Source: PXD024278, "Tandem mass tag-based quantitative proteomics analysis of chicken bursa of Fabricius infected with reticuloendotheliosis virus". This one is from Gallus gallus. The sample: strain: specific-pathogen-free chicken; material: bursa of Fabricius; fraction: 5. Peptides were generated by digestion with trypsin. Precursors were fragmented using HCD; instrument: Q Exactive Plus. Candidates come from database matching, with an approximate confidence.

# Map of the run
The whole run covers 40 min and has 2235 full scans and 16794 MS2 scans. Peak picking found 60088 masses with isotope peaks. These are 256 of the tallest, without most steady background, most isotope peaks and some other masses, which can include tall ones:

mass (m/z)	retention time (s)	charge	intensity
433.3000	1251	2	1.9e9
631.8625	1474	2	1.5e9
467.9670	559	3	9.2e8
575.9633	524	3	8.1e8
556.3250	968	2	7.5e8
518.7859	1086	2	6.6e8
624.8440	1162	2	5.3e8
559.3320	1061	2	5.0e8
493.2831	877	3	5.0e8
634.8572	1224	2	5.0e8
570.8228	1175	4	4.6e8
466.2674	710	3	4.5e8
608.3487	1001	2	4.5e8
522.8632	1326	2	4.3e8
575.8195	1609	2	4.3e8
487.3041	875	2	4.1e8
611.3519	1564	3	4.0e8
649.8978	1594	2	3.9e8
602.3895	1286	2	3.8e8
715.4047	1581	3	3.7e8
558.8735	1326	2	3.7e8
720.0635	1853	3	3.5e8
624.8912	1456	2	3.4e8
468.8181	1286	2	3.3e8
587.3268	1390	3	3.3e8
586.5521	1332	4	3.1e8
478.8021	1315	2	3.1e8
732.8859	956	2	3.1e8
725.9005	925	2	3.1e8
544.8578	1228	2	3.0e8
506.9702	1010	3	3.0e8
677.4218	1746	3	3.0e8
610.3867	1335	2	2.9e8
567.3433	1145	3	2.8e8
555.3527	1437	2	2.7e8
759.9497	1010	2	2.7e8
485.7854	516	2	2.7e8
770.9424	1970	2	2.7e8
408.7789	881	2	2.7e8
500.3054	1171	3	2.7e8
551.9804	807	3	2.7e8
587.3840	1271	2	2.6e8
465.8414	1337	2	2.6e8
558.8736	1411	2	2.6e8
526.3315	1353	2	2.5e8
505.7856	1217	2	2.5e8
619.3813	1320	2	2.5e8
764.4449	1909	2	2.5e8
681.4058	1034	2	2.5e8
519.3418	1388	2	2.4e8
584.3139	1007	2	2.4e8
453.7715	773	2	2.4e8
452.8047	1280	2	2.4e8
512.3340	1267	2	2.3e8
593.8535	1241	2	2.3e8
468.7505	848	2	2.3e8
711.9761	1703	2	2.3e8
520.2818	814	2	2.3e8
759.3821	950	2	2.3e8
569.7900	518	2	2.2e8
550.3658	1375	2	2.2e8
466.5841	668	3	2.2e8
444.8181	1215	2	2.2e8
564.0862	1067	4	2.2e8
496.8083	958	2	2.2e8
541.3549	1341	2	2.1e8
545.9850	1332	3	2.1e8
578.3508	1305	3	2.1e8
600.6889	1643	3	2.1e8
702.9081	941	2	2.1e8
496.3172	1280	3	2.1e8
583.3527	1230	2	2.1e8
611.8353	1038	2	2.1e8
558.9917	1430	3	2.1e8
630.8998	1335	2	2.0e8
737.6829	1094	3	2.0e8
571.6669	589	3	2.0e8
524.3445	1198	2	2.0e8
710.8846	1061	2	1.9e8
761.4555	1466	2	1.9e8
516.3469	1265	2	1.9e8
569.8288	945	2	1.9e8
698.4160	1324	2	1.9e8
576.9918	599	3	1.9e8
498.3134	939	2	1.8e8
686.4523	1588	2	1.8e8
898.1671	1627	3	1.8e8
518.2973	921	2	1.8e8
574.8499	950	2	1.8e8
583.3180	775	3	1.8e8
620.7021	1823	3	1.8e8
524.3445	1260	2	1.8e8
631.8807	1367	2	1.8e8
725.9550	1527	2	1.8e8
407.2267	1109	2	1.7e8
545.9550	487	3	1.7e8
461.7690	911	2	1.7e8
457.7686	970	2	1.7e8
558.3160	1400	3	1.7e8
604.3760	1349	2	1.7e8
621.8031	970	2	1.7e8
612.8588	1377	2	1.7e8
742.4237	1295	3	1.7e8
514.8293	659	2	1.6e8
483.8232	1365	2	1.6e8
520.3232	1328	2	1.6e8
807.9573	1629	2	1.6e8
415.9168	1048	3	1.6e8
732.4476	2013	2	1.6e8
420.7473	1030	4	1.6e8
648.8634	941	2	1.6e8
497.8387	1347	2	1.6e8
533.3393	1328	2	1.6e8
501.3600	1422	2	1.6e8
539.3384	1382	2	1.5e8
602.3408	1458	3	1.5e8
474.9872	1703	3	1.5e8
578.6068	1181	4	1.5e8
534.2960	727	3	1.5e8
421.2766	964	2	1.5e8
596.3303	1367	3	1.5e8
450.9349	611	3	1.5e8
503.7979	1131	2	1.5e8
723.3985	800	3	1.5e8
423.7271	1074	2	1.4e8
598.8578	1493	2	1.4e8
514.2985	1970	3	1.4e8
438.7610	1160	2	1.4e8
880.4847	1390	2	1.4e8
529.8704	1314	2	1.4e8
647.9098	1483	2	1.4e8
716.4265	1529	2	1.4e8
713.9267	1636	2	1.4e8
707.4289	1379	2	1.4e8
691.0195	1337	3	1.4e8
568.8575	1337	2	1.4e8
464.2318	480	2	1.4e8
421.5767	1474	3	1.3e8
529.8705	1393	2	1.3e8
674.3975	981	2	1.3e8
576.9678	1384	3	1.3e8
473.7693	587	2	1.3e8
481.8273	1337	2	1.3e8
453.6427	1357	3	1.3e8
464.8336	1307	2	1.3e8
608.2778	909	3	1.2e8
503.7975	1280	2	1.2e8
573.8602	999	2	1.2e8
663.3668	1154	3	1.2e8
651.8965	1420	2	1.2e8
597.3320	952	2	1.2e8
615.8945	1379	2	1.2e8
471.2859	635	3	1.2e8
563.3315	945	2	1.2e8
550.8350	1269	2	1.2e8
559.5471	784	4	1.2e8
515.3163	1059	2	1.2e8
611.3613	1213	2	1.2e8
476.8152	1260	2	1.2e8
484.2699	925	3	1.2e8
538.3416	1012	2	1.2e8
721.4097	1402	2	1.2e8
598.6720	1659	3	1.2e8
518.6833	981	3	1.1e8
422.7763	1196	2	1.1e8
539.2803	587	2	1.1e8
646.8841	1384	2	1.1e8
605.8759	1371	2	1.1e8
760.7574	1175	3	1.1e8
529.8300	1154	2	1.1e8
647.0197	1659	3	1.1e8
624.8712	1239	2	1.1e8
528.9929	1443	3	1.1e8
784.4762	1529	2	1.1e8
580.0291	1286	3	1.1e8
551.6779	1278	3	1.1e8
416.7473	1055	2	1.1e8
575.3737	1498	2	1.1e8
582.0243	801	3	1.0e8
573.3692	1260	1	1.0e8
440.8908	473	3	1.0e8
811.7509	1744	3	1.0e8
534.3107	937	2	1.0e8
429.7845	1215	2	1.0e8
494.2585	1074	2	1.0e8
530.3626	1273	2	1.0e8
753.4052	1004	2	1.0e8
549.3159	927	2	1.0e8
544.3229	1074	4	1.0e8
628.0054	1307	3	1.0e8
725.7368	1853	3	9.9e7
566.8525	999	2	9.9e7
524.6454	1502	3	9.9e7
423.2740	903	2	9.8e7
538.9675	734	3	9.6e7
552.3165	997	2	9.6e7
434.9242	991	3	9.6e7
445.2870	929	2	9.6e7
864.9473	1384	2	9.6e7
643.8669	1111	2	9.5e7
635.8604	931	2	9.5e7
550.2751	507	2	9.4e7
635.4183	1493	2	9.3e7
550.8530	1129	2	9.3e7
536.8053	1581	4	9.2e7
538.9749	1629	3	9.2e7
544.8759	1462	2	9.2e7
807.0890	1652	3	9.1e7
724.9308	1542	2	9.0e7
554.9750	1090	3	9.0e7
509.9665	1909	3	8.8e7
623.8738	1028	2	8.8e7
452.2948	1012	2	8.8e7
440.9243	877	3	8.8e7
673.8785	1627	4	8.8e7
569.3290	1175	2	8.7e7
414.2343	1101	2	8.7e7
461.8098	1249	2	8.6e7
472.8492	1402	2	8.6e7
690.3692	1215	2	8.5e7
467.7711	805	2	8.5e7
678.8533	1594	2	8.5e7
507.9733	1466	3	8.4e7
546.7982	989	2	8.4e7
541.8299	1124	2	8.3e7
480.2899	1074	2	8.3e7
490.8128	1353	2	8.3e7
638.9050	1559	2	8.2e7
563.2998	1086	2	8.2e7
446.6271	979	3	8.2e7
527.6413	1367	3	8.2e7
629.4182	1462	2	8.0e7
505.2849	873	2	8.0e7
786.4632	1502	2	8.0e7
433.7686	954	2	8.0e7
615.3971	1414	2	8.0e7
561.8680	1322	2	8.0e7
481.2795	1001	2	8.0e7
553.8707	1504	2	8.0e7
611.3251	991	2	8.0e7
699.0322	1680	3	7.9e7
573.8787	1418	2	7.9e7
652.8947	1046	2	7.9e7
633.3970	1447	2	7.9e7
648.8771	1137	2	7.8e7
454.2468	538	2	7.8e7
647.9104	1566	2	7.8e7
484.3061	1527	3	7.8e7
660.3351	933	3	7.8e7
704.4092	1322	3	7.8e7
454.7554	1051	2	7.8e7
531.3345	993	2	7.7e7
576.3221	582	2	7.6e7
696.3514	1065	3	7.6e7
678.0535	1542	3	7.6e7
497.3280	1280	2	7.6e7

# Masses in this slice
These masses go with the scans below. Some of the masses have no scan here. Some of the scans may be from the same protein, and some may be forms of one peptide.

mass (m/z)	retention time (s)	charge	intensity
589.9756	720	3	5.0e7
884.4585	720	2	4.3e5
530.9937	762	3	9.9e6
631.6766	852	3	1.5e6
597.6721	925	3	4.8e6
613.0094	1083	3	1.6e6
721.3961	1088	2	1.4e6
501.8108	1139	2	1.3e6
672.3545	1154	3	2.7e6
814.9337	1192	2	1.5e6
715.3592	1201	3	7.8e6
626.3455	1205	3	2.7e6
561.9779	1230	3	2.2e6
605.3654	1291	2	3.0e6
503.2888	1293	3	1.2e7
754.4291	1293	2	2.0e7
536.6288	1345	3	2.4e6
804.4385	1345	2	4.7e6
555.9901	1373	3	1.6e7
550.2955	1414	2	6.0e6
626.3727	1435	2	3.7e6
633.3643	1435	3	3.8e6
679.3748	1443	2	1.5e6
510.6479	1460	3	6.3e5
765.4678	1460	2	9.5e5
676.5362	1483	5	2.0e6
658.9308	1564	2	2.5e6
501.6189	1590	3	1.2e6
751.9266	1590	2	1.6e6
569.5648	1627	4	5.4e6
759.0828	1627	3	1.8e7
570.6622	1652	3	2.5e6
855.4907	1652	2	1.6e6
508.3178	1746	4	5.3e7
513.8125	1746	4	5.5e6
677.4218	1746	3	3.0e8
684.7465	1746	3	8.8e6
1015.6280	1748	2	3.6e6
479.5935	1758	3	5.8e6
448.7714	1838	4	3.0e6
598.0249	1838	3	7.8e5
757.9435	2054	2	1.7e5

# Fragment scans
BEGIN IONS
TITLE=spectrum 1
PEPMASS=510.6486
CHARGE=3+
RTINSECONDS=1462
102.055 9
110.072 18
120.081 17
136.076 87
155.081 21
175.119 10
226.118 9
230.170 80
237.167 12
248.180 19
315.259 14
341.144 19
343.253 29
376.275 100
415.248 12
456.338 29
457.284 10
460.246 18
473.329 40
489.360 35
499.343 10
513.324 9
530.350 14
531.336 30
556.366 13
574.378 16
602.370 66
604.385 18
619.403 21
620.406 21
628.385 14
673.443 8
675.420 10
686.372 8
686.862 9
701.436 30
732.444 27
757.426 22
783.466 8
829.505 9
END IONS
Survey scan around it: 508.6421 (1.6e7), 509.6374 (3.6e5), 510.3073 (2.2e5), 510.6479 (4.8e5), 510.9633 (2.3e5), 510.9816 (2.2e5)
Peak labels: 376.275 = y1 +K(tmt), 489.360 = y2 +I, 604.385 = y3 +D, 675.420 = y4 +A, 732.444 = y5 +G, 829.505 = y6 +P, 415.248 = y6++, 343.253 = b1 +(tmt)-L, 531.336 = b3 +TS, 602.370 = b4 +A, 701.436 = b5 +V, 513.324 = b3-H2O, 315.259 = a1, 574.378 = a4, 673.443 = a5, 155.081 = int(PG), 226.118 = int(PGA), 341.144 = int(PGAD), 230.170 = cleaved tag
Suggested sequence: (tmt)-LTSAVPGADIK(tmt)
Posterior probability: 0.99
Runners-up: -
From: IQ motif and Sec7 domain ArfGEF 1 (IQSEC1, A0A8V1A6J6)

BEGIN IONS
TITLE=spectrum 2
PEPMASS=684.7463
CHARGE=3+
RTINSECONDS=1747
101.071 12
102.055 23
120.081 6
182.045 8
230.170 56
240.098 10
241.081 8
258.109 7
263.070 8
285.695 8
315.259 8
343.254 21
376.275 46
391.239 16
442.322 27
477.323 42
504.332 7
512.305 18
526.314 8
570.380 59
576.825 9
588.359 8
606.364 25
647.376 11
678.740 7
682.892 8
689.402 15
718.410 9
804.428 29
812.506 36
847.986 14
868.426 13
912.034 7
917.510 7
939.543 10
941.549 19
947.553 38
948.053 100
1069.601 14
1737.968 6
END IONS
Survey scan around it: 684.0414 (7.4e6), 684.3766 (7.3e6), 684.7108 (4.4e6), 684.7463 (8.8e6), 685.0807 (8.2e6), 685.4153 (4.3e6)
Peak labels: 376.275 = y1 +K(tmt), 504.332 = y2 +Q, 512.305 = y7++, 576.825 = y8++ +E, 647.376 = b7++, 682.892 = b8++ +A, 718.410 = b9++ +A, 678.740 = precursor-H2O+++, 101.071 = Imm-Q, 102.055 = Imm-E, 230.170 = cleaved tag
Suggested sequence: (tmt)-AK(tmt)LEELEAALQK(tmt) and a sodium ion in place of a proton (+21.982 Da), position not fixed by the fragments
Posterior probability: 0.40
Runners-up: -
From: Keratin, type II cytoskeletal cochleal (O93532) (or a close relative), if the peptide is right

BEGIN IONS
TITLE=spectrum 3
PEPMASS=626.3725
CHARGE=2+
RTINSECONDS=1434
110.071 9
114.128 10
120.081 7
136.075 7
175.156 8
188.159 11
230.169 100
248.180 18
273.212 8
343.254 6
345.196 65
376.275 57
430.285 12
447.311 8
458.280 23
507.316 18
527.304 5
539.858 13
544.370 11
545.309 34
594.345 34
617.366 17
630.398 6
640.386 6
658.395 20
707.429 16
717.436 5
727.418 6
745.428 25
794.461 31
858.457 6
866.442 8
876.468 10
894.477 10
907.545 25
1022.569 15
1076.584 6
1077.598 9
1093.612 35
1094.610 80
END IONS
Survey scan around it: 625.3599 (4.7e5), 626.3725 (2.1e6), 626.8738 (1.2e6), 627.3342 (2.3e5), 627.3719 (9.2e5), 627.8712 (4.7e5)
Peak labels: 376.275 = y1 +K(tmt), 507.316 = y2 +M, 594.345 = y3 +S, 707.429 = y4 +L, 794.461 = y5 +S, 907.545 = y6 +L, 345.196 = b1 +(tmt)-D, 458.280 = b2 +L, 545.309 = b3 +S, 658.395 = b4 +L, 745.428 = b5 +S, 876.468 = b6 +M, 527.304 = b3-H2O, 640.386 = b4-H2O, 727.418 = b5-H2O, 858.457 = b6-H2O, 430.285 = a2, 630.398 = a4, 717.436 = a5, 617.366 = precursor-H2O++, 230.169 = cleaved tag
Suggested sequence: (tmt)-DLSLSMK(tmt)
Posterior probability: 0.99
Runners-up: -
From: WD repeat-containing protein 44 (WDR44, A0A8V0YV63)

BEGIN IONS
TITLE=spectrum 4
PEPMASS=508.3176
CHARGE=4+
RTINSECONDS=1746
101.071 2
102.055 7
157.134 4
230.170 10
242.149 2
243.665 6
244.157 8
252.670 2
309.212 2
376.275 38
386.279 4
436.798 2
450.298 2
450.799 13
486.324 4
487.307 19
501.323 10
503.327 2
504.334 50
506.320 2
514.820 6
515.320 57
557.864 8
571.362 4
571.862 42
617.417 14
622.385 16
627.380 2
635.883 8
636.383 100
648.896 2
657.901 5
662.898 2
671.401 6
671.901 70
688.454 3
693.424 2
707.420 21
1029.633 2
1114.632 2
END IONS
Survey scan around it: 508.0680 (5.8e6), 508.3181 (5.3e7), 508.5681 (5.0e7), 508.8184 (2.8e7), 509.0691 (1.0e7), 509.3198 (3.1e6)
Peak labels: 376.275 = y1 +K(tmt), 504.334 = y2 +Q, 252.670 = y2++, 617.417 = y3 +L, 309.212 = y3++, 688.454 = y4 +A, 386.279 = b3++ +(tmt)-AK(tmt)L, 450.799 = b4++ +E, 1029.633 = b5 +E, 515.320 = b5++, 571.862 = b6++ +L, 636.383 = b7++ +E, 671.901 = b8++ +A, 707.420 = b9++ +A, 486.324 = y2-H2O, 487.307 = y2-NH3, 244.157 = y2-NH3++, 506.320 = b5-H2O++, 627.380 = b7-H2O++, 662.898 = b8-H2O++, 242.149 = int(LQ), 101.071 = Imm-Q, 102.055 = Imm-E, 230.170 = cleaved tag
Suggested sequence: (tmt)-AK(tmt)LEELEAALQK(tmt)
Posterior probability: 0.99
Runners-up: -
From: Keratin, type II cytoskeletal cochleal (O93532) (or a close relative)

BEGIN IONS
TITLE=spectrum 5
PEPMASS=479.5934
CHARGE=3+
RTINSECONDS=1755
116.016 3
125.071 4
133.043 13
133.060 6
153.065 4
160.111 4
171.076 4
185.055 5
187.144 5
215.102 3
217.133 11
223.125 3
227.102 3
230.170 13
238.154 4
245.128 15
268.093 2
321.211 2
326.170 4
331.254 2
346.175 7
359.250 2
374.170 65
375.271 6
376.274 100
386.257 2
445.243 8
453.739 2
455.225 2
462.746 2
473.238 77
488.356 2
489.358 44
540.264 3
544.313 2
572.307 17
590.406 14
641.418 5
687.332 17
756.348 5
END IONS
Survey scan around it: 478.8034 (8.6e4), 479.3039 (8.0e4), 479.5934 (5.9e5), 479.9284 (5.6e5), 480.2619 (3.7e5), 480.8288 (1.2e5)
Peak labels: no ion series assigned
Suggested sequence: unknown

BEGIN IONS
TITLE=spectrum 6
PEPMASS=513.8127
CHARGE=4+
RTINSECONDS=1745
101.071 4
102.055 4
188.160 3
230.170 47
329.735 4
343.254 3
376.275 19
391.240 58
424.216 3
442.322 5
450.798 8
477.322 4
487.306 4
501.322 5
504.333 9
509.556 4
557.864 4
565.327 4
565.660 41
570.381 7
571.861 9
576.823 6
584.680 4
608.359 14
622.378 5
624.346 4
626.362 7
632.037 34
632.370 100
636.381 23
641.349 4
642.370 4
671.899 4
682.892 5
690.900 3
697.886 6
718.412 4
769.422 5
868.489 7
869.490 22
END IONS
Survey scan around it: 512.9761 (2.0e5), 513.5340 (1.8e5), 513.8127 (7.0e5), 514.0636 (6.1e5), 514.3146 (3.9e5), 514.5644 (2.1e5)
Peak labels: no ion series assigned
Suggested sequence: unknown

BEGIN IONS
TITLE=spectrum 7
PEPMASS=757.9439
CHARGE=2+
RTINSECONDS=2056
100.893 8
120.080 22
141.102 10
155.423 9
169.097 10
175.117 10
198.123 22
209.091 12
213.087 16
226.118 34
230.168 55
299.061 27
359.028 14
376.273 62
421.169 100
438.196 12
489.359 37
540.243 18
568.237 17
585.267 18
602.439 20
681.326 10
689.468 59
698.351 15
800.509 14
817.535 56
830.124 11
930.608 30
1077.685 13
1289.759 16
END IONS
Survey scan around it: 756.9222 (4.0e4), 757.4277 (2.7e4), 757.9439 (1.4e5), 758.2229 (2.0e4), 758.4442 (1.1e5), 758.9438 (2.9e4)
Peak labels: no ion series assigned
Suggested sequence: unassigned

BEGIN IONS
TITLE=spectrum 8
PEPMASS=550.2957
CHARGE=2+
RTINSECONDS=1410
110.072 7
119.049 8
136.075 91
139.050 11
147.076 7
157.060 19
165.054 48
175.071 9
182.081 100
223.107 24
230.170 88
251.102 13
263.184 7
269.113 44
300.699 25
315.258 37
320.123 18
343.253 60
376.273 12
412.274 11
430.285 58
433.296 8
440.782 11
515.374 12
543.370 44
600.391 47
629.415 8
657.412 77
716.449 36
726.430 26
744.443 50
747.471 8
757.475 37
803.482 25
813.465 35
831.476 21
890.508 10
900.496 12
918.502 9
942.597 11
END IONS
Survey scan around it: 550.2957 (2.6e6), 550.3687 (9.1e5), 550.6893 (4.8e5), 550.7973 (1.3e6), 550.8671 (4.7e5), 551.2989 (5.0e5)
Peak labels: 182.081 = y1 +Y, 269.113 = y2 +S, 343.253 = b1 +(tmt)-I, 430.285 = b2 +S, 543.370 = b3 +L, 600.391 = b4 +G, 657.412 = b5 +G, 744.443 = b6 +S, 831.476 = b7 +S, 918.502 = b8 +S, 251.102 = y2-H2O, 412.274 = b2-H2O, 726.430 = b6-H2O, 813.465 = b7-H2O, 900.496 = b8-H2O, 315.258 = a1, 515.374 = a3, 629.415 = a5, 716.449 = a6, 803.482 = a7, 890.508 = a8, 147.076 = int(SS-CO), 157.060 = int(SS-H2O), 175.071 = int(SS), 136.075 = Imm-Y, 230.170 = cleaved tag
Suggested sequence: (tmt)-ISLGGSSSY
Posterior probability: 0.99
Runners-up: -
From: Keratin, type II cytoskeletal cochleal (O93532) (or a close relative)

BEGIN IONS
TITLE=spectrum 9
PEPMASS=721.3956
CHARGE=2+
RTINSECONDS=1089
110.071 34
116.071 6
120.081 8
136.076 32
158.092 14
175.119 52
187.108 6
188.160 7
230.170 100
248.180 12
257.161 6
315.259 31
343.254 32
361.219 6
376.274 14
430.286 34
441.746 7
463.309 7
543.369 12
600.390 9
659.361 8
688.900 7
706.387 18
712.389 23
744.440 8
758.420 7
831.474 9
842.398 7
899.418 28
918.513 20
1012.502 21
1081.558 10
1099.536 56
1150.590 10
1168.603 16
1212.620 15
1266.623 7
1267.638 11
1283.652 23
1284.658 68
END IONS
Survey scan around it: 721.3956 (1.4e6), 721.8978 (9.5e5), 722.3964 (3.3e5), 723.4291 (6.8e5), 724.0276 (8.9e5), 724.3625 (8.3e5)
Compared with scan 8, the neutral mass is about 342.20 Da heavier. The peaks in common include scan 8's b1, b2, b3, b4, b6, b7 and b8.
Peak labels: 175.119 = y1 +R, 361.219 = y3 +SV, 842.398 = y8, 899.418 = y9 +G, 1012.502 = y10 +L, 1099.536 = y11 +S, 343.254 = b1 +(tmt)-I, 430.286 = b2 +S, 543.369 = b3 +L, 600.390 = b4 +G, 744.440 = b6 +GS, 831.474 = b7 +S, 918.513 = b8 +S, 1168.603 = b10 +YS, 158.092 = y1-NH3, 257.161 = y2-NH3, 1150.590 = b10-H2O, 315.259 = a1, 712.389 = precursor-H2O++, 187.108 = int(SV), 136.076 = Imm-Y, 230.170 = cleaved tag
Suggested sequence: (tmt)-ISLGGSSSYSVR
Posterior probability: 0.99
Runners-up: -
From: Keratin, type II cytoskeletal cochleal (O93532) (or a close relative)

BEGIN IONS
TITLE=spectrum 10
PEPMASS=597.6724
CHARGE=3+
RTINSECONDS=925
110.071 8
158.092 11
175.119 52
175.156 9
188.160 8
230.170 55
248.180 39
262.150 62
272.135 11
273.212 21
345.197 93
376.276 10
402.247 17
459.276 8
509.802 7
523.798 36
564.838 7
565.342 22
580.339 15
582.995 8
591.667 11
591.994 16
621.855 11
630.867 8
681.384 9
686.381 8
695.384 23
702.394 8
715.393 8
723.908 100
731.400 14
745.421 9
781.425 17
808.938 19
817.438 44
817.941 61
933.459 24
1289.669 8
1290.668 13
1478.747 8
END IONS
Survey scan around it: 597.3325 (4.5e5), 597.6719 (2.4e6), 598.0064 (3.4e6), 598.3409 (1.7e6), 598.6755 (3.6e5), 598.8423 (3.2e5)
Peak labels: 175.119 = y1 +R, 402.247 = y3 +IN, 745.421 = y6 +ITE, 723.908 = y10++, 345.197 = b1 +(tmt)-N(deam), 459.276 = b4++ +TK(tmt)N, 523.798 = b5++ +E, 580.339 = b6++ +I, 630.867 = b7++ +T, 695.384 = b8++ +E, 158.092 = y1-NH3, 272.135 = y2-NH3, 715.393 = y10-NH3++, 621.855 = b7-H2O++, 686.381 = b8-H2O++, 591.667 = precursor-H2O+++, 591.994 = precursor-NH3+++, 702.394 = int(TK(tmt)NE), 230.170 = cleaved tag
Suggested sequence: (tmt)-N(deam)TK(tmt)NEITEINR
Posterior probability: 0.99
Runners-up: -
From: Keratin, type II cytoskeletal cochleal (O93532) (or a close relative)

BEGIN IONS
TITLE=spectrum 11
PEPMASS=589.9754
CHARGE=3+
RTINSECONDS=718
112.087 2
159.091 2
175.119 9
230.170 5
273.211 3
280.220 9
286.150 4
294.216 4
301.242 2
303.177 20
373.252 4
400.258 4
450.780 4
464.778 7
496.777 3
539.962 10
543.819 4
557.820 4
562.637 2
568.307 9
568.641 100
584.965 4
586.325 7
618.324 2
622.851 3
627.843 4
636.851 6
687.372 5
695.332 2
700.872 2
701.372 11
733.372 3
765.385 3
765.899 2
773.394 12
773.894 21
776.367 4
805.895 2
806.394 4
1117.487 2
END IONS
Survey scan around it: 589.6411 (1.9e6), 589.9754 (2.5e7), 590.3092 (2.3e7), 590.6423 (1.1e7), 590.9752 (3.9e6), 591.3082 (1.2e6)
Peak labels: 175.119 = y1 +R, 303.177 = y2 +Q, 776.367 = y6, 294.216 = b1++ +(tmt)-K(tmt), 496.777 = b4++ +M(ox)EE, 618.324 = b6++ +WG, 733.372 = b8++ +TE, 286.150 = y2-NH3, 1117.487 = y9-CH4SO, 568.641 = precursor-CH4SO+++, 112.087 = Imm-R-NH3, 159.091 = Imm-W, 230.170 = cleaved tag
Suggested sequence: (tmt)-K(tmt)M(ox)EEWGTEQR
Posterior probability: 0.99
Runners-up: -
From: Beta-galactoside-binding lectin (CG-1B, P07583)

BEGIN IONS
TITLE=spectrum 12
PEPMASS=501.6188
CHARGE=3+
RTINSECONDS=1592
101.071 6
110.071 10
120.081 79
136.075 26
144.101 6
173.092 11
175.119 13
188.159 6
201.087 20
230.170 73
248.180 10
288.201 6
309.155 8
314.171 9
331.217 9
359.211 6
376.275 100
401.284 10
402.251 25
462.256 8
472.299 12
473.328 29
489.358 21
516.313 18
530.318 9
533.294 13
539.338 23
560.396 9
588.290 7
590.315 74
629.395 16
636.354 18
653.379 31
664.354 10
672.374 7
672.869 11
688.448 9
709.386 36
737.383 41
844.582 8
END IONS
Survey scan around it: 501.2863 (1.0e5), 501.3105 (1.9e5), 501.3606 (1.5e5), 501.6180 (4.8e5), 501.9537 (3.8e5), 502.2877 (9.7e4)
Peak labels: 376.275 = y1 +K(tmt), 539.338 = y2 +Y, 653.379 = y3 +N, 331.217 = b1 +(tmt)-T, 462.256 = b2 +M, 533.294 = b3 +A, 590.315 = b4 +G, 737.383 = b5 +F, 636.354 = y3-NH3, 709.386 = a5, 120.081 = Imm-F, 136.075 = Imm-Y, 230.170 = cleaved tag
Suggested sequence: (tmt)-TMAGFINYK(tmt)
Posterior probability: 0.99
Runners-up: -
From: Trafficking protein particle complex subunit 11 (TRAPPC11, Q5ZI89)

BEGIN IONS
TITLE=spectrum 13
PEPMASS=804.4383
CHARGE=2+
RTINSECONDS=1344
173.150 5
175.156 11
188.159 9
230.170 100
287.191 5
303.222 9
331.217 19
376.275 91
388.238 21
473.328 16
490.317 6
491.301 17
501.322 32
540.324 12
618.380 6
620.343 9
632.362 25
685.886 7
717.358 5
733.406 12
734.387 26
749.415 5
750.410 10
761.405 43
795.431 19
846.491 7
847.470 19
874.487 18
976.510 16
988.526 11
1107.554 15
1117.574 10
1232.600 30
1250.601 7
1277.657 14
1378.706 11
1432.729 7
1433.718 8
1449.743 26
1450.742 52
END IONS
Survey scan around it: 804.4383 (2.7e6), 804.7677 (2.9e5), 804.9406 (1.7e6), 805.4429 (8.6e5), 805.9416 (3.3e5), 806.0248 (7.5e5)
Peak labels: 376.275 = y1 +K(tmt), 491.301 = y2 +D, 620.343 = y3 +E, 734.387 = y4 +N, 847.470 = y5 +I, 976.510 = y6 +E, 1107.554 = y7 +M, 1277.657 = y9 +GL, 331.217 = b1 +(tmt)-T, 388.238 = b2 +G, 501.322 = b3 +L, 632.362 = b4 +M, 761.405 = b5 +E, 874.487 = b6 +I, 988.526 = b7 +N, 1117.574 = b8 +E, 1232.600 = b9 +D, 717.358 = y4-NH3, 303.222 = a1, 473.328 = a3, 733.406 = a5, 846.491 = a6, 795.431 = precursor-H2O++, 230.170 = cleaved tag
Suggested sequence: (tmt)-TGLMEINEDK(tmt)
Posterior probability: 0.99
Runners-up: -
From: Sjogren syndrome antigen B (SSB, A0A8V0ZTE2)

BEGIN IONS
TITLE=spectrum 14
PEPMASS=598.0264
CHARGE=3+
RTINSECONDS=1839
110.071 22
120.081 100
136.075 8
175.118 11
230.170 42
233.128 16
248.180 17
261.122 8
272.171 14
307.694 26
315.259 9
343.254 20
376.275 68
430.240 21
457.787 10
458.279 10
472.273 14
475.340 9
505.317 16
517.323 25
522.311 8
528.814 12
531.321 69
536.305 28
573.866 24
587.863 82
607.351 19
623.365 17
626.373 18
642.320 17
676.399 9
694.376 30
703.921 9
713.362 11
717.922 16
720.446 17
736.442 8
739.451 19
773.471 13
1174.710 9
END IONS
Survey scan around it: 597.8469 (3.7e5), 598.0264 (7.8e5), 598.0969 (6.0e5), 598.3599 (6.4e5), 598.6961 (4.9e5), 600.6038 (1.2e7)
Peak labels: 175.118 = y1 +R, 272.171 = y2 +P, 522.311 = y4 +HI, 623.365 = y5 +T, 736.442 = y6 +L, 307.694 = b3++ +(tmt)-RLD, 472.273 = b6++ +LSE, 528.814 = b7++ +L, 110.071 = Imm-H, 230.170 = cleaved tag
Suggested sequence: (tmt)-RLDLSELLTHIPR
Posterior probability: 0.90
Runners-up: -
From: Hdc homolog, cell cycle regulator (HECA, A0A8V0XR14)

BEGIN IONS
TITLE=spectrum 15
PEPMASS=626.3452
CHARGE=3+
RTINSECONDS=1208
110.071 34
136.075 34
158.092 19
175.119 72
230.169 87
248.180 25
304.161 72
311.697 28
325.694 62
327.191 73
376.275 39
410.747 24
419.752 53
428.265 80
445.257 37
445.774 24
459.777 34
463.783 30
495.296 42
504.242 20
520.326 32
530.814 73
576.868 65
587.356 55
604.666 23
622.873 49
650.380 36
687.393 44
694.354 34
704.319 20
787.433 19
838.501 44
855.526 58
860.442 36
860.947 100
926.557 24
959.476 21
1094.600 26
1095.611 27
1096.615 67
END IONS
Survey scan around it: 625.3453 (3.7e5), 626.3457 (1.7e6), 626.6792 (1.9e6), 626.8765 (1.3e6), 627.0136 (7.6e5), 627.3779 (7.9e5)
Peak labels: 175.119 = y1 +R, 304.161 = y2 +E, 504.242 = y4 +AE, 704.319 = y6 +AE, 959.476 = y9 +AAI, 459.777 = b4++, 495.296 = b5++ +A, 530.814 = b6++ +A, 587.356 = b7++ +I, 622.873 = b8++ +A, 687.393 = b9++ +E, 787.433 = b11++ +AE, 158.092 = y1-NH3, 230.169 = cleaved tag
Suggested sequence: (tmt)-AK(tmt)MEAAIAEAEER
Posterior probability: 0.99
Runners-up: -
From: Keratin, type II cytoskeletal cochleal (O93532) (or a close relative)

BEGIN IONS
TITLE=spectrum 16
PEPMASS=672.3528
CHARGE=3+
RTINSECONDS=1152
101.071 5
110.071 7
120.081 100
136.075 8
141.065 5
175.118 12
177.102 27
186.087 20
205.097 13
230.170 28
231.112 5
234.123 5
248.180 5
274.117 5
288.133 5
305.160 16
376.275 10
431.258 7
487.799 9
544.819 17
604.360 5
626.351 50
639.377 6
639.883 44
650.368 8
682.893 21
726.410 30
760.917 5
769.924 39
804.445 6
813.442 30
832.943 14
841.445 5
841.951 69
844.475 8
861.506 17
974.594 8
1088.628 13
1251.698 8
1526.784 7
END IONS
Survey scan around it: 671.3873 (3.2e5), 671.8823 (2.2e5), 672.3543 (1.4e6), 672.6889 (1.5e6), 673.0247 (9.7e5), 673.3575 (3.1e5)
Peak labels: 175.118 = y1 +R, 861.506 = y6, 431.258 = y6++, 974.594 = y7 +L, 487.799 = y7++, 1088.628 = y8 +N, 544.819 = y8++, 1251.698 = y9 +Y, 626.351 = y9++, 682.893 = y10++ +L, 726.410 = y11++ +S, 769.924 = y12++ +S, 813.442 = y13++ +S, 841.951 = y14++ +G, 186.087 = b3 +AGG, 844.475 = y6-NH3, 760.917 = y12-H2O++, 832.943 = y14-H2O++, 101.071 = a2, 177.102 = int(GF-CO), 205.097 = int(GF), 120.081 = Imm-F, 136.075 = Imm-Y, 230.170 = cleaved tag
Suggested sequence: AGGFGSSSLYNLGSANK(tmt)R
Posterior probability: 0.99
Runners-up: -
From: Keratin, type II cytoskeletal cochleal (O93532) (or a close relative)

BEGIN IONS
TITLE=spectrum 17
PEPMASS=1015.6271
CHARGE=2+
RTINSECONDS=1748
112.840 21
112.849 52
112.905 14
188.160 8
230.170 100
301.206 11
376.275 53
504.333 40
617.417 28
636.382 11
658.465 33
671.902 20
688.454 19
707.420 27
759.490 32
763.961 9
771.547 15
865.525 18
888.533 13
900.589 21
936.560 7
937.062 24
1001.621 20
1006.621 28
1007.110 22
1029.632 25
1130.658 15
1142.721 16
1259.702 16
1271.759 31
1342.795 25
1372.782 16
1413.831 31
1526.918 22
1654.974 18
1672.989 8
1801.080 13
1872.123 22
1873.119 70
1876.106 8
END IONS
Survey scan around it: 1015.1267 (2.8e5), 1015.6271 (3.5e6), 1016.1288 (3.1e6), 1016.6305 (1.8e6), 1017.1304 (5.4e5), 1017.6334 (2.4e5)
Same neutral mass as scan 4, at another charge and at about the same time. Recurring here: that scan's b5, b7++, b8++, b9++, y1, y2, y3 and y4.
Peak labels: 376.275 = y1 +K(tmt), 504.333 = y2 +Q, 617.417 = y3 +L, 688.454 = y4 +A, 759.490 = y5 +A, 888.533 = y6 +E, 1001.621 = y7 +L, 1130.658 = y8 +E, 1259.702 = y9 +E, 1372.782 = y10 +L, 865.525 = y11++ +K(tmt), 301.206 = b1 +(tmt)-A, 658.465 = b2 +K(tmt), 771.547 = b3 +L, 900.589 = b4 +E, 1029.632 = b5 +E, 1142.721 = b6 +L, 1271.759 = b7 +E, 636.382 = b7++, 1342.795 = b8 +A, 671.902 = b8++, 1413.831 = b9 +A, 707.420 = b9++, 1526.918 = b10 +L, 763.961 = b10++, 1654.974 = b11 +Q, 1006.621 = precursor-H2O++, 1007.110 = precursor-NH3++, 230.170 = cleaved tag
Suggested sequence: (tmt)-AK(tmt)LEELEAALQK(tmt)
Posterior probability: 0.99
Runners-up: -
From: Keratin, type II cytoskeletal cochleal (O93532) (or a close relative)

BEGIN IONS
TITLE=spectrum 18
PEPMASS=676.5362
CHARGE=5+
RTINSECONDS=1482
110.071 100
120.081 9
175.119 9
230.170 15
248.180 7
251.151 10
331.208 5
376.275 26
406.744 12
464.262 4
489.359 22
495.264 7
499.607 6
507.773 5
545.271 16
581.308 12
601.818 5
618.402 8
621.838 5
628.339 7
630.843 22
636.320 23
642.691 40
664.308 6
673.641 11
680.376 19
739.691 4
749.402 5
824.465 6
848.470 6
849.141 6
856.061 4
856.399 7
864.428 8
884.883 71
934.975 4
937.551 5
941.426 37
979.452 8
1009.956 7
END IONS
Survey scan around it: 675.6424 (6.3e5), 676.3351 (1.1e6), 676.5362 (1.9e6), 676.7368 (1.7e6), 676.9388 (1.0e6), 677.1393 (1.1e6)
Peak labels: 376.275 = y1 +K(tmt), 489.359 = y2 +I, 618.402 = y3 +E, 406.744 = y5++ +HG, 507.773 = y7++ +SD, 581.308 = y8++ +F, 630.843 = y9++ +V, 680.376 = y10++ +V, 499.607 = y11+++ +H, 636.320 = b4, 749.402 = b5 +L, 864.428 = b6 +D, 979.452 = b7 +D, 884.883 = b13++, 941.426 = b14++ +L, 1009.956 = b15++ +H, 673.641 = b15+++, 739.691 = b17+++ +VV, 856.061 = b20+++ +FSD, 621.838 = y9-H2O++, 251.151 = int(LH), 110.071 = Imm-H, 120.081 = Imm-F, 230.170 = cleaved tag, 856.399 = b20+++ iso1
Suggested sequence: (tmt)-FSGDLDDQTC(cam)REDLHVVFSDHGEIK(tmt) picked at isotope +1
Posterior probability: 0.99
Runners-up: -
From: Sjogren syndrome antigen B (SSB, A0A8V0ZTE2)

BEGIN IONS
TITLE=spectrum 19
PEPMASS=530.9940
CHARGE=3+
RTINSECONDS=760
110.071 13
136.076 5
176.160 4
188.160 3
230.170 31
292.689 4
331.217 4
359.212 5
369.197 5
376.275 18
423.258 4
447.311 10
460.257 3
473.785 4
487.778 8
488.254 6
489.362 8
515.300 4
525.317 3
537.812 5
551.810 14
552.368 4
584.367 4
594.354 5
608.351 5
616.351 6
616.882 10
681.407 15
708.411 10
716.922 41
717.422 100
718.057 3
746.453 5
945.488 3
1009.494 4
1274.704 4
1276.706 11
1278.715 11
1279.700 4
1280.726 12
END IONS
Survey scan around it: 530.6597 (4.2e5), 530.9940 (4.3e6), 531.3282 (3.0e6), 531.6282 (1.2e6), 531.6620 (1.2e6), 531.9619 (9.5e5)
Peak labels: 376.275 = y1 +K(tmt), 489.362 = y2 +I, 746.453 = y4 +EQ, 552.368 = y5++ +K(tmt), 616.882 = y6++ +E, 359.212 = b1 +(tmt)-E, 488.254 = b2 +E, 423.258 = b3++ +K(tmt), 487.778 = b4++ +E, 551.810 = b5++ +Q, 608.351 = b6++ +I, 331.217 = a1, 460.257 = a2, 525.317 = precursor-NH3+++, 616.351 = int(EK(tmt)E), 230.170 = cleaved tag
Suggested sequence: (tmt)-EEK(tmt)EQIK(tmt)
Posterior probability: 0.98
Runners-up: -
From: Keratin, type II cytoskeletal cochleal (O93532) (or a close relative)

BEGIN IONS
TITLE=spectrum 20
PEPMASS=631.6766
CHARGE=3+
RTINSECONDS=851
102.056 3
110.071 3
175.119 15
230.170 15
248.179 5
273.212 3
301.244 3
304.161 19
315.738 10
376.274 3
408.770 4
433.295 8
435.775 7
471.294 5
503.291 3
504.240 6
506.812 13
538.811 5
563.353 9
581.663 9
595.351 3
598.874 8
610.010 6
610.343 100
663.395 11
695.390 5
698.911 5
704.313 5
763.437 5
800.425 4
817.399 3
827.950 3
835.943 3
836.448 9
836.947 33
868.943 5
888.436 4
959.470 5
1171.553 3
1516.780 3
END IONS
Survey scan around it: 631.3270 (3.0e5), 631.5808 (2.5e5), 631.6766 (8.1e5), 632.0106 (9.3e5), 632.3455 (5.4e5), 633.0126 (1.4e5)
Relative to scan 15, this peptide measures about 15.99 Da heavier. The peaks in common include scan 15's y1, y2, y4, y6 and y9. Shifted by that mass, divided by the ion's charge: scan 15's b5++ to 503.291, b6++ to 538.811, b7++ to 595.351, b9++ to 695.390.
Peak labels: 175.119 = y1 +R, 304.161 = y2 +E, 504.240 = y4 +AE, 704.313 = y6 +AE, 817.399 = y7 +I, 888.436 = y8 +A, 959.470 = y9 +A, 503.291 = b5++, 538.811 = b6++ +A, 595.351 = b7++ +I, 695.390 = b9++ +AE, 1171.553 = y11-CH4SO, 273.212 = a1, 610.343 = precursor-CH4SO+++, 102.056 = Imm-E, 230.170 = cleaved tag
Suggested sequence: (tmt)-AK(tmt)M(ox)EAAIAEAEER
Posterior probability: 0.99
Runners-up: -
From: Keratin, type II cytoskeletal cochleal (O93532) (or a close relative)

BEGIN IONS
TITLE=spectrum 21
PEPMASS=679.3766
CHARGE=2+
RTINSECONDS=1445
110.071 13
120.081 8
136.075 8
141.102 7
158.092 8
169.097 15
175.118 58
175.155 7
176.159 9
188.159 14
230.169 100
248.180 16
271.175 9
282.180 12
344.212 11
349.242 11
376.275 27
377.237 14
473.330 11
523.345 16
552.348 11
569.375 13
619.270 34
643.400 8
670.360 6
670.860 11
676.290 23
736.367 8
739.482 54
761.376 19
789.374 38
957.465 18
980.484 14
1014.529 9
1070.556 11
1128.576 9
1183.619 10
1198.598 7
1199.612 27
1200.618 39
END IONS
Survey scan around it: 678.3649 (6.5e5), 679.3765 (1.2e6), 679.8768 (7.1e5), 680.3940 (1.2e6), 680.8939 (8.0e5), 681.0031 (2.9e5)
Peak labels: 175.118 = y1 +R, 569.375 = y5, 739.482 = y7 +GI, 1014.529 = y9 +C(cam)D, 344.212 = b1 +(tmt)-N, 619.270 = b3 +C(cam)D, 676.290 = b4 +G, 789.374 = b5 +I, 957.465 = b7 +PA, 1070.556 = b8 +L, 158.092 = y1-NH3, 271.175 = y2-NH3, 552.348 = y5-NH3, 761.376 = a5, 670.860 = precursor-NH3++, 141.102 = int(PA-CO), 169.097 = int(PA), 282.180 = int(IPA), 230.169 = cleaved tag
Suggested sequence: (tmt)-NC(cam)DGIPALIR
Posterior probability: 0.99
Runners-up: -
From: Armadillo repeat deleted in velocardiofacial syndrome (ARVCF, A0A8V0ZTI6)

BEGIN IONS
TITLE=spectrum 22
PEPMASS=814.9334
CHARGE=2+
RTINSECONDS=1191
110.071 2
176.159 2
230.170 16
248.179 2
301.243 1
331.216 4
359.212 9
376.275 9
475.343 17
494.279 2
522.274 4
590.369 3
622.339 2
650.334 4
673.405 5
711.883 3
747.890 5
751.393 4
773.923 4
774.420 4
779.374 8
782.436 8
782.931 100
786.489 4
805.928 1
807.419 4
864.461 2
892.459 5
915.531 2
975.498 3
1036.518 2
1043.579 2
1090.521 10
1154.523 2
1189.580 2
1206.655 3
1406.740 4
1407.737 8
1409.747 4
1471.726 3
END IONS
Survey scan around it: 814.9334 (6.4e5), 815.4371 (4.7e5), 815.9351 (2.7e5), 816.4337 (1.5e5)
Peak labels: 376.275 = y1 +K(tmt), 475.343 = y2 +V, 590.369 = y3 +N(deam), 359.212 = b1 +(tmt)-E, 522.274 = b2 +Y, 650.334 = b3 +Q, 779.374 = b4 +E, 892.459 = b5 +L, 1154.523 = b7 +M(ox)N(deam), 673.405 = y4-CH4SO, 786.489 = y5-CH4SO, 915.531 = y6-CH4SO, 1206.655 = y8-CH4SO, 975.498 = b6-CH4SO, 1090.521 = b7-CH4SO, 331.216 = a1, 494.279 = a2, 622.339 = a3, 864.461 = a5, 782.931 = precursor-CH4SO++, 805.928 = precursor-H2O++, 230.170 = cleaved tag
Suggested sequence: (tmt)-EYQELM(ox)N(deam)VK(tmt)
Posterior probability: 0.99
Runners-up: -
From: Keratin, type II cytoskeletal cochleal (O93532) (or a close relative)

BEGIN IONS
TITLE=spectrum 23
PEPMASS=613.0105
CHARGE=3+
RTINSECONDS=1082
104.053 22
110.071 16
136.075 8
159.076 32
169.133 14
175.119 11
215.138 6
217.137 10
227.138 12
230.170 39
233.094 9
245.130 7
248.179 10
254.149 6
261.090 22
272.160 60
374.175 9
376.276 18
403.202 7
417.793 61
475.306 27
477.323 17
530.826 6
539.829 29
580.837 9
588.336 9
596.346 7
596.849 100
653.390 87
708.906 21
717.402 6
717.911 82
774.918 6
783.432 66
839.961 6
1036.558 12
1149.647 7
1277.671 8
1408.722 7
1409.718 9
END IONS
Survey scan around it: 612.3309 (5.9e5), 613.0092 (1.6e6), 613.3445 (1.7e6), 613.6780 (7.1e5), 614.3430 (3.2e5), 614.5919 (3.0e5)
Peak labels: 376.276 = y1 +K(tmt), 477.323 = y2 +T, 417.793 = y3++ +K(tmt), 475.306 = y4++ +D, 539.829 = y5++ +E, 596.849 = y6++ +N, 653.390 = y7++ +I, 717.911 = y8++ +E, 783.432 = y9++ +M, 159.076 = b2 +TG, 272.160 = b3 +L, 403.202 = b4 +M, 530.826 = y5-H2O++, 588.336 = y6-NH3++, 708.906 = y8-H2O++, 774.918 = y9-NH3++, 254.149 = b3-H2O, 217.137 = int(LM-CO), 233.094 = int(ME-CO), 245.130 = int(LM), 261.090 = int(ME), 374.175 = int(LME), 104.053 = Imm-M, 230.170 = cleaved tag
Suggested sequence: TGLMEINEDK(tmt)TK(tmt)
Posterior probability: 0.99
Runners-up: -
From: Sjogren syndrome antigen B (SSB, A0A8V0ZTE2)

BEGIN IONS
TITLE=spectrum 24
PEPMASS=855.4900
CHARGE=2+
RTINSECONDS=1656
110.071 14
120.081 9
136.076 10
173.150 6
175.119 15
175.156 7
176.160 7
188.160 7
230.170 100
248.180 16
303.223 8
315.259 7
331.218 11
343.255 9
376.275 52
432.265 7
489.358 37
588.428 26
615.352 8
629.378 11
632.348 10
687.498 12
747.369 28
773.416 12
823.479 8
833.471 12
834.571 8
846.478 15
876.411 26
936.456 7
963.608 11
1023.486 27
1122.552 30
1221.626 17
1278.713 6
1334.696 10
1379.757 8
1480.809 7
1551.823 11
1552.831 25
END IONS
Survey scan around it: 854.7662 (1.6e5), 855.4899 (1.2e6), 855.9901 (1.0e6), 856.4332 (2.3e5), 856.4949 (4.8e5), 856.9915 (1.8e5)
Peak labels: 376.275 = y1 +K(tmt), 489.358 = y2 +L, 588.428 = y3 +V, 687.498 = y4 +V, 834.571 = y5 +F, 963.608 = y6 +E, 1278.713 = y9 +AEN(deam), 1379.757 = y10 +T, 331.218 = b1 +(tmt)-T, 432.265 = b2 +T, 632.348 = b4 +AE, 747.369 = b5 +N(deam), 876.411 = b6 +E, 1023.486 = b7 +F, 1122.552 = b8 +V, 1221.626 = b9 +V, 1334.696 = b10 +L, 303.223 = a1, 846.478 = precursor-H2O++, 120.081 = Imm-F, 230.170 = cleaved tag
Suggested sequence: (tmt)-TTAEN(deam)EFVVLK(tmt)
Posterior probability: 0.99
Runners-up: -
From: Keratin, type II cytoskeletal cochleal (O93532) (or a close relative)

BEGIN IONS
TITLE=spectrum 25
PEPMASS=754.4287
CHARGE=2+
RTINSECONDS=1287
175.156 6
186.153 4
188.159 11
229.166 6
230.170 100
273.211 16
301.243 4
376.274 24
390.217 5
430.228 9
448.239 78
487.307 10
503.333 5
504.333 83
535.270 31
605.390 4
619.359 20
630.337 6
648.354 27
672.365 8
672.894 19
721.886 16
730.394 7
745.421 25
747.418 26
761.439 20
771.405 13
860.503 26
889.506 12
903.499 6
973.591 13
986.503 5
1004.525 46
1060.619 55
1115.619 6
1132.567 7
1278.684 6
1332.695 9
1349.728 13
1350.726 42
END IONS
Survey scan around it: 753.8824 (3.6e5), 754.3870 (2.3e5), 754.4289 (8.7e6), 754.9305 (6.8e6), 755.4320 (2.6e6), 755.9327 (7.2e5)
Peak labels: 376.274 = y1 +K(tmt), 504.333 = y2 +Q, 619.359 = y3 +D, 747.418 = y4 +Q, 860.503 = y5 +L, 973.591 = y6 +L, 1060.619 = y7 +S, 448.239 = b1 +(tmt)-W(diox), 535.270 = b2 +S, 648.354 = b3 +L, 761.439 = b4 +L, 1004.525 = b6 +QD, 730.394 = y4-NH3, 745.421 = precursor-H2O++, 230.170 = cleaved tag
Suggested sequence: (tmt)-W(diox)SLLQDQK(tmt)
Posterior probability: 0.90
Runners-up: -
From: Keratin, type II cytoskeletal cochleal (O93532) (or a close relative)

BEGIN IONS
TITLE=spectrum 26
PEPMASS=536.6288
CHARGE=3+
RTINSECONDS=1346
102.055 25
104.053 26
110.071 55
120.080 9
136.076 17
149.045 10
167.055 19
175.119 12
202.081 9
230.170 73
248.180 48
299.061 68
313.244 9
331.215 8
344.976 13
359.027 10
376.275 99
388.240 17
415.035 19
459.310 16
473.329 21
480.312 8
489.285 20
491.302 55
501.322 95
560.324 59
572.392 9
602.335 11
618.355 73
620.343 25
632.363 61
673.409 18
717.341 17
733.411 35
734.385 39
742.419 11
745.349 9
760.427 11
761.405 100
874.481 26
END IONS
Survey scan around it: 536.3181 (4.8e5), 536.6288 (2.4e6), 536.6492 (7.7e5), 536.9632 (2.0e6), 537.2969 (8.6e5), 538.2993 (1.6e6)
Same neutral mass as scan 13, at another charge and at about the same time. Recurring here: scan 13's b3, b4, b5, b6, y1, y2, y3 and y4.
Peak labels: 376.275 = y1 +K(tmt), 491.302 = y2 +D, 620.343 = y3 +E, 734.385 = y4 +N, 331.215 = b1 +(tmt)-T, 388.240 = b2 +G, 501.322 = b3 +L, 632.363 = b4 +M, 761.405 = b5 +E, 874.481 = b6 +I, 602.335 = y3-H2O, 473.329 = a3, 733.411 = a5, 102.055 = Imm-E, 104.053 = Imm-M, 230.170 = cleaved tag
Suggested sequence: (tmt)-TGLMEINEDK(tmt)
Posterior probability: 0.99
Runners-up: -
From: Sjogren syndrome antigen B (SSB, A0A8V0ZTE2)

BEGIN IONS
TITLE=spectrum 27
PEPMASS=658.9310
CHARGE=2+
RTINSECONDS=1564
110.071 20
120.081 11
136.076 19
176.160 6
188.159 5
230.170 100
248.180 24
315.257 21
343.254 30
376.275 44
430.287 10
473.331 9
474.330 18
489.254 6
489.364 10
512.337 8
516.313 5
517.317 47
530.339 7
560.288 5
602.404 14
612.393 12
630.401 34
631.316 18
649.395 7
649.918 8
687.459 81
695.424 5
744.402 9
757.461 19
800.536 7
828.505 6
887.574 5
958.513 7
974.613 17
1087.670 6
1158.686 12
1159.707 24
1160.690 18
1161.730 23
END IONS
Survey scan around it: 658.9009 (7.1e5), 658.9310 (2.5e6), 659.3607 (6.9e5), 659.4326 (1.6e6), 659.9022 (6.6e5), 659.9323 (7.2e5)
Peak labels: 376.275 = y1 +K(tmt), 489.364 = y2 +I, 687.459 = y4 +PT, 800.536 = y5 +I, 887.574 = y6 +S, 974.613 = y7 +S, 343.254 = b1 +(tmt)-I, 430.287 = b2 +S, 517.317 = b3 +S, 630.401 = b4 +I, 828.505 = b6 +PT, 612.393 = b4-H2O, 315.257 = a1, 602.404 = a4, 649.918 = precursor-H2O++, 230.170 = cleaved tag
Suggested sequence: (tmt)-ISSIPTIK(tmt)
Posterior probability: 0.99
Runners-up: -
From: Glutathione S-transferase 3 (P26697)

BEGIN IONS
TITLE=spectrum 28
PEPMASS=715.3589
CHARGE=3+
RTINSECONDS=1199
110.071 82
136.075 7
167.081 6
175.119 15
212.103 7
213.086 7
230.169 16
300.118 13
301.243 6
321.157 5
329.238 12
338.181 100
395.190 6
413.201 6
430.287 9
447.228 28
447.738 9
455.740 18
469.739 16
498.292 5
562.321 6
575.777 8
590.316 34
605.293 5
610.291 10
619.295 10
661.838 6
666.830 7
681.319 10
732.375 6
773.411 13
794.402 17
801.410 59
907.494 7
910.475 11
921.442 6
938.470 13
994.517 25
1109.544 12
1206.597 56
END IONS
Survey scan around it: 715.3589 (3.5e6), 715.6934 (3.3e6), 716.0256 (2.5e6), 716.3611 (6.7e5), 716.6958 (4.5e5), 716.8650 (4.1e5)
Peak labels: 175.119 = y1 +R, 338.181 = y2 +Y, 681.319 = y5 +VED, 794.402 = y6 +L, 907.494 = y7 +I, 994.517 = y8 +S, 1109.544 = y9 +D, 1206.597 = y10 +P, 329.238 = b1 +(tmt)-V, 430.287 = b2 +T, 590.316 = b3 +C(cam), 801.410 = b5 +PN, 938.470 = b6 +H, 469.739 = b6++, 575.777 = b8++ +PD, 619.295 = b9++ +S, 732.375 = b11++ +IL, 321.157 = y2-NH3, 921.442 = b6-NH3, 610.291 = b9-H2O++, 666.830 = b10-H2O++, 301.243 = a1, 562.321 = a3, 773.411 = a5, 910.475 = a6, 212.103 = int(PN), 213.086 = int(PD), 300.118 = int(PDS), 413.201 = int(PDSI), 110.071 = Imm-H, 136.075 = Imm-Y, 230.169 = cleaved tag
Suggested sequence: (tmt)-VTC(cam)PNHPDSILVEDYR
Posterior probability: 0.99
Runners-up: -
From: Transcription initiation factor IIB (GTF2B, A0A8V0ZTE0)

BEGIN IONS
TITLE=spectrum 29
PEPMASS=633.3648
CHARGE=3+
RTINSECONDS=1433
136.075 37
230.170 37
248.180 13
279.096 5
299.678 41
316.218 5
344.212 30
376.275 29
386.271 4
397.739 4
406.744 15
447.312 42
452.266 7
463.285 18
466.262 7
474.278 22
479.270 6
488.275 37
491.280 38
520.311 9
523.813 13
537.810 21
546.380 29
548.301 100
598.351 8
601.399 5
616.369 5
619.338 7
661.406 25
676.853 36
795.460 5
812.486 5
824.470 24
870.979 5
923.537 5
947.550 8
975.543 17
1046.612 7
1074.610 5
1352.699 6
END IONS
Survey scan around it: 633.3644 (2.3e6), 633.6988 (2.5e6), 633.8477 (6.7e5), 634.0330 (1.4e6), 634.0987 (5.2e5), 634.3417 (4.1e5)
Peak labels: 376.275 = y1 +K(tmt), 447.312 = y2 +A, 546.380 = y3 +V, 661.406 = y4 +D, 824.470 = y5 +Y, 923.537 = y6 +V, 386.271 = b1 +(tmt)-R, 598.351 = b3 +PD, 299.678 = b3++, 812.486 = b5 +IT, 406.744 = b5++, 975.543 = b6 +Y, 488.275 = b6++, 1074.610 = b7 +V, 537.810 = b7++, 619.338 = b8++ +Y, 1352.699 = b9 +D, 676.853 = b9++, 795.460 = b5-NH3, 397.739 = b5-H2O++, 479.270 = b6-H2O++, 947.550 = a6, 1046.612 = a7, 279.096 = int(YD), 136.075 = Imm-Y, 230.170 = cleaved tag
Suggested sequence: (tmt)-RPDITYVYDVAK(tmt)
Posterior probability: 0.99
Runners-up: -
From: NEK6-subfamily protein kinase (NEK7, A0A8V0Y9D6)

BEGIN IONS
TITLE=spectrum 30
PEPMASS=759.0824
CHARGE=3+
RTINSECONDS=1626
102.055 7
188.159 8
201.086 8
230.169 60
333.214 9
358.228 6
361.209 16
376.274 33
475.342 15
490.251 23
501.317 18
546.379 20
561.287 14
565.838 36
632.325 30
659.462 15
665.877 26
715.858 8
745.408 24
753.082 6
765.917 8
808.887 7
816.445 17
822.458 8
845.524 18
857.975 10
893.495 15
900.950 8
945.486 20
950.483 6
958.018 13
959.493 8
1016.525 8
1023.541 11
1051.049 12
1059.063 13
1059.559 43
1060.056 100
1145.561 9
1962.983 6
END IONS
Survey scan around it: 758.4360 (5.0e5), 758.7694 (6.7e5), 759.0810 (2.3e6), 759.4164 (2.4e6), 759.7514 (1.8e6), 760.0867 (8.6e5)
Peak labels: 376.274 = y1 +K(tmt), 475.342 = y2 +V, 546.379 = y3 +A, 659.462 = y4 +L, 845.524 = y6 +GE, 501.317 = y7++ +R, 565.838 = y8++ +E, 665.877 = y10++ +AE, 765.917 = y12++ +AE, 822.458 = y13++ +I, 857.975 = y14++ +A, 893.495 = y15++ +A, 958.018 = y16++ +E, 361.209 = b1 +(tmt)-M, 490.251 = b2 +E, 561.287 = b3 +A, 632.325 = b4 +A, 745.408 = b5 +I, 816.445 = b6 +A, 945.486 = b7 +E, 1016.525 = b8 +A, 1145.561 = b9 +E, 715.858 = b11++ +ER, 808.887 = b13++ +GE, 900.950 = b15++ +LA, 950.483 = b16++ +V, 333.214 = a1, 753.082 = precursor-H2O+++, 201.086 = int(EA), 102.055 = Imm-E, 230.169 = cleaved tag
Suggested sequence: (tmt)-MEAAIAEAEERGELAVK(tmt)
Posterior probability: 0.99
Runners-up: -
From: Keratin, type II cytoskeletal cochleal (O93532) (or a close relative)

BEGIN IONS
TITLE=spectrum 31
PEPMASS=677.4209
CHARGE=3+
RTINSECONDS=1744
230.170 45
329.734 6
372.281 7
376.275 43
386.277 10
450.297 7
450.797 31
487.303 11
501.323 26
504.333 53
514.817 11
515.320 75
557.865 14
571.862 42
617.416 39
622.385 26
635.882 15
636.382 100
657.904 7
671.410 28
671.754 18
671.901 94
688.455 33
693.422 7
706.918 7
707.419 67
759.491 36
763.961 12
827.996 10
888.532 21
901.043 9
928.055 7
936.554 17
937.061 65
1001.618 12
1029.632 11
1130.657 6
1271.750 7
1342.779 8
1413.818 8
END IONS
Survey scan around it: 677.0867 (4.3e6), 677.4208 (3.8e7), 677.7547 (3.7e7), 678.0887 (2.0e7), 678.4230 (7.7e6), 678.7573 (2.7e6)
The same neutral mass as scan 4, at another charge and at about the same time. Shared peaks include scan 4's b6++, b7++, b8++, b9++, y1, y2, y3 and y4.
Peak labels: 376.275 = y1 +K(tmt), 504.333 = y2 +Q, 617.416 = y3 +L, 688.455 = y4 +A, 759.491 = y5 +A, 888.532 = y6 +E, 1001.618 = y7 +L, 1130.657 = y8 +E, 329.734 = b2++ +(tmt)-AK(tmt), 386.277 = b3++ +L, 450.797 = b4++ +E, 1029.632 = b5 +E, 515.320 = b5++, 571.862 = b6++ +L, 1271.750 = b7 +E, 636.382 = b7++, 671.901 = b8++ +A, 1413.818 = b9 +A, 707.419 = b9++, 763.961 = b10++ +L, 827.996 = b11++ +Q, 487.303 = y2-NH3, 671.410 = precursor-H2O+++, 230.170 = cleaved tag
Suggested sequence: (tmt)-AK(tmt)LEELEAALQK(tmt)
Posterior probability: 0.99
Runners-up: -
From: Keratin, type II cytoskeletal cochleal (O93532) (or a close relative)

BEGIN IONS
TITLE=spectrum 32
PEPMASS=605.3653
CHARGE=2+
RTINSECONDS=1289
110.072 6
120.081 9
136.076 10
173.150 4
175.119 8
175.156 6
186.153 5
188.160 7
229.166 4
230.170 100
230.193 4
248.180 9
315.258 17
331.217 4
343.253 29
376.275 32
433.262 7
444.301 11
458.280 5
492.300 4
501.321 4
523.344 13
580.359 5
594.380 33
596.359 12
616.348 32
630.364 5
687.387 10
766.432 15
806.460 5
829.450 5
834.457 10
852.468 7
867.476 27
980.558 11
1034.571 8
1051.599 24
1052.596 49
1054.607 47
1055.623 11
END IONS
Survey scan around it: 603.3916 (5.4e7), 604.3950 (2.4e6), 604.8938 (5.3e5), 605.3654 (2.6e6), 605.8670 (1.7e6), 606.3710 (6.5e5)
Peak labels: 376.275 = y1 +K(tmt), 523.344 = y2 +F, 594.380 = y3 +A, 766.432 = y5 +GD, 867.476 = y6 +T, 343.253 = b1 +(tmt)-I, 444.301 = b2 +T, 501.321 = b3 +G, 616.348 = b4 +D, 687.387 = b5 +A, 834.457 = b6 +F, 315.258 = a1, 806.460 = a6, 596.359 = precursor-H2O++, 120.081 = Imm-F, 230.170 = cleaved tag
Suggested sequence: (tmt)-ITGDAFK(tmt)
Posterior probability: 0.50
Runners-up: (tmt)-LTGDAFK(tmt) (0.50)
From: Far upstream element binding protein 3 (FUBP3, A0A3Q2TU83)

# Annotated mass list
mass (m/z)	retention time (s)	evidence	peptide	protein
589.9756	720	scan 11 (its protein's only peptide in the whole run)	(tmt)-K(tmt)M(ox)EEWGTEQR	CG-1B (rests on one peptide)
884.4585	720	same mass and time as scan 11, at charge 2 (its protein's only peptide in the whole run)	(tmt)-K(tmt)M(ox)EEWGTEQR	CG-1B (rests on one peptide)
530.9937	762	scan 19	(tmt)-EEK(tmt)EQIK(tmt)	Keratin, type II cytoskeletal cochleal (O93532) (or a close relative)
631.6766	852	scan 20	(tmt)-AK(tmt)M(ox)EAAIAEAEER	Keratin, type II cytoskeletal cochleal (O93532) (or a close relative)
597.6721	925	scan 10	(tmt)-N(deam)TK(tmt)NEITEINR	Keratin, type II cytoskeletal cochleal (O93532) (or a close relative)
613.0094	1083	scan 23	TGLMEINEDK(tmt)TK(tmt)	SSB
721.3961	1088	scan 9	(tmt)-ISLGGSSSYSVR	Keratin, type II cytoskeletal cochleal (O93532) (or a close relative)
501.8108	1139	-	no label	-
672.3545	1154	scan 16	AGGFGSSSLYNLGSANK(tmt)R	Keratin, type II cytoskeletal cochleal (O93532) (or a close relative)
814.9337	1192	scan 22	(tmt)-EYQELM(ox)N(deam)VK(tmt)	Keratin, type II cytoskeletal cochleal (O93532) (or a close relative)
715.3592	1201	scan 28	(tmt)-VTC(cam)PNHPDSILVEDYR	GTF2B
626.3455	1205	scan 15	(tmt)-AK(tmt)MEAAIAEAEER	Keratin, type II cytoskeletal cochleal (O93532) (or a close relative)
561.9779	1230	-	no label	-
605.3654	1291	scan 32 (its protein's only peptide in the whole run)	(tmt)-ITGDAFK(tmt) (I or L uncertain)	FUBP3 (rests on one peptide)
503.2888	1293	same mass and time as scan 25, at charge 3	(tmt)-W(diox)SLLQDQK(tmt)	Keratin, type II cytoskeletal cochleal (O93532) (or a close relative)
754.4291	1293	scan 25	(tmt)-W(diox)SLLQDQK(tmt)	Keratin, type II cytoskeletal cochleal (O93532) (or a close relative)
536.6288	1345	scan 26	(tmt)-TGLMEINEDK(tmt)	SSB
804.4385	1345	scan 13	(tmt)-TGLMEINEDK(tmt)	SSB
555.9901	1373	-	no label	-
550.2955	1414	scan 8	(tmt)-ISLGGSSSY	Keratin, type II cytoskeletal cochleal (O93532) (or a close relative)
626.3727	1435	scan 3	(tmt)-DLSLSMK(tmt)	WDR44
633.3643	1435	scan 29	(tmt)-RPDITYVYDVAK(tmt)	NEK7
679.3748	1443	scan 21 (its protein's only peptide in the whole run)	(tmt)-NC(cam)DGIPALIR	ARVCF (rests on one peptide)
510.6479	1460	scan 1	(tmt)-LTSAVPGADIK(tmt)	IQSEC1
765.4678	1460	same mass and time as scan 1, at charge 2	(tmt)-LTSAVPGADIK(tmt)	IQSEC1
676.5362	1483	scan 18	(tmt)-FSGDLDDQTC(cam)REDLHVVFSDHGEIK(tmt) picked at isotope +1	SSB
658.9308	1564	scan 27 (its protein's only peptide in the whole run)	(tmt)-ISSIPTIK(tmt)	Glutathione S-transferase 3 (P26697) (rests on one peptide)
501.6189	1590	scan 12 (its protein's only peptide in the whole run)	(tmt)-TMAGFINYK(tmt)	TRAPPC11 (rests on one peptide)
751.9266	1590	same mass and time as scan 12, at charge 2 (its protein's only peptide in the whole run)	(tmt)-TMAGFINYK(tmt)	TRAPPC11 (rests on one peptide)
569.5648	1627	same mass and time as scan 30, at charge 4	(tmt)-MEAAIAEAEERGELAVK(tmt)	Keratin, type II cytoskeletal cochleal (O93532) (or a close relative)
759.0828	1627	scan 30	(tmt)-MEAAIAEAEERGELAVK(tmt)	Keratin, type II cytoskeletal cochleal (O93532) (or a close relative)
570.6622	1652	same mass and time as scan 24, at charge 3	(tmt)-TTAEN(deam)EFVVLK(tmt)	Keratin, type II cytoskeletal cochleal (O93532) (or a close relative)
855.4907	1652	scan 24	(tmt)-TTAEN(deam)EFVVLK(tmt)	Keratin, type II cytoskeletal cochleal (O93532) (or a close relative)
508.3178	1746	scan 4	(tmt)-AK(tmt)LEELEAALQK(tmt)	Keratin, type II cytoskeletal cochleal (O93532) (or a close relative)
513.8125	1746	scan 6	no label	-
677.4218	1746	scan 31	(tmt)-AK(tmt)LEELEAALQK(tmt)	Keratin, type II cytoskeletal cochleal (O93532) (or a close relative)
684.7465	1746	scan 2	(tmt)-AK(tmt)LEELEAALQK(tmt) with a sodium ion in place of a proton (+21.982 Da); the site is not settled (only a guess)	Keratin, type II cytoskeletal cochleal (O93532) (or a close relative), if the peptide is right
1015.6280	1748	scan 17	(tmt)-AK(tmt)LEELEAALQK(tmt)	Keratin, type II cytoskeletal cochleal (O93532) (or a close relative)
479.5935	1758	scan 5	no label	-
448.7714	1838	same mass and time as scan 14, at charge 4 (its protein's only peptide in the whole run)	(tmt)-RLDLSELLTHIPR	HECA (rests on one peptide)
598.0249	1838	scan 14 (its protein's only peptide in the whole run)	(tmt)-RLDLSELLTHIPR	HECA (rests on one peptide)
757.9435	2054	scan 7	no label	-

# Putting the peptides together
- Scans 4, 8, 9, 10, 15, 16, 17, 19, 20, 22, 24, 25, 30 and 31: 11 peptides of Keratin, type II cytoskeletal cochleal (O93532). These scans cover residues 37-66, 113-119, 146-153, 210-220, 325-335, 352-370, 374-385 and 396-404 of its 492 residues. Scan 2 may belong here too.
- Scans 13, 18, 23 and 26: 3 peptides of Sjogren syndrome antigen B (SSB, A0A8V0ZTE2). These scans cover residues 77-88 and 236-260 of its 404 residues.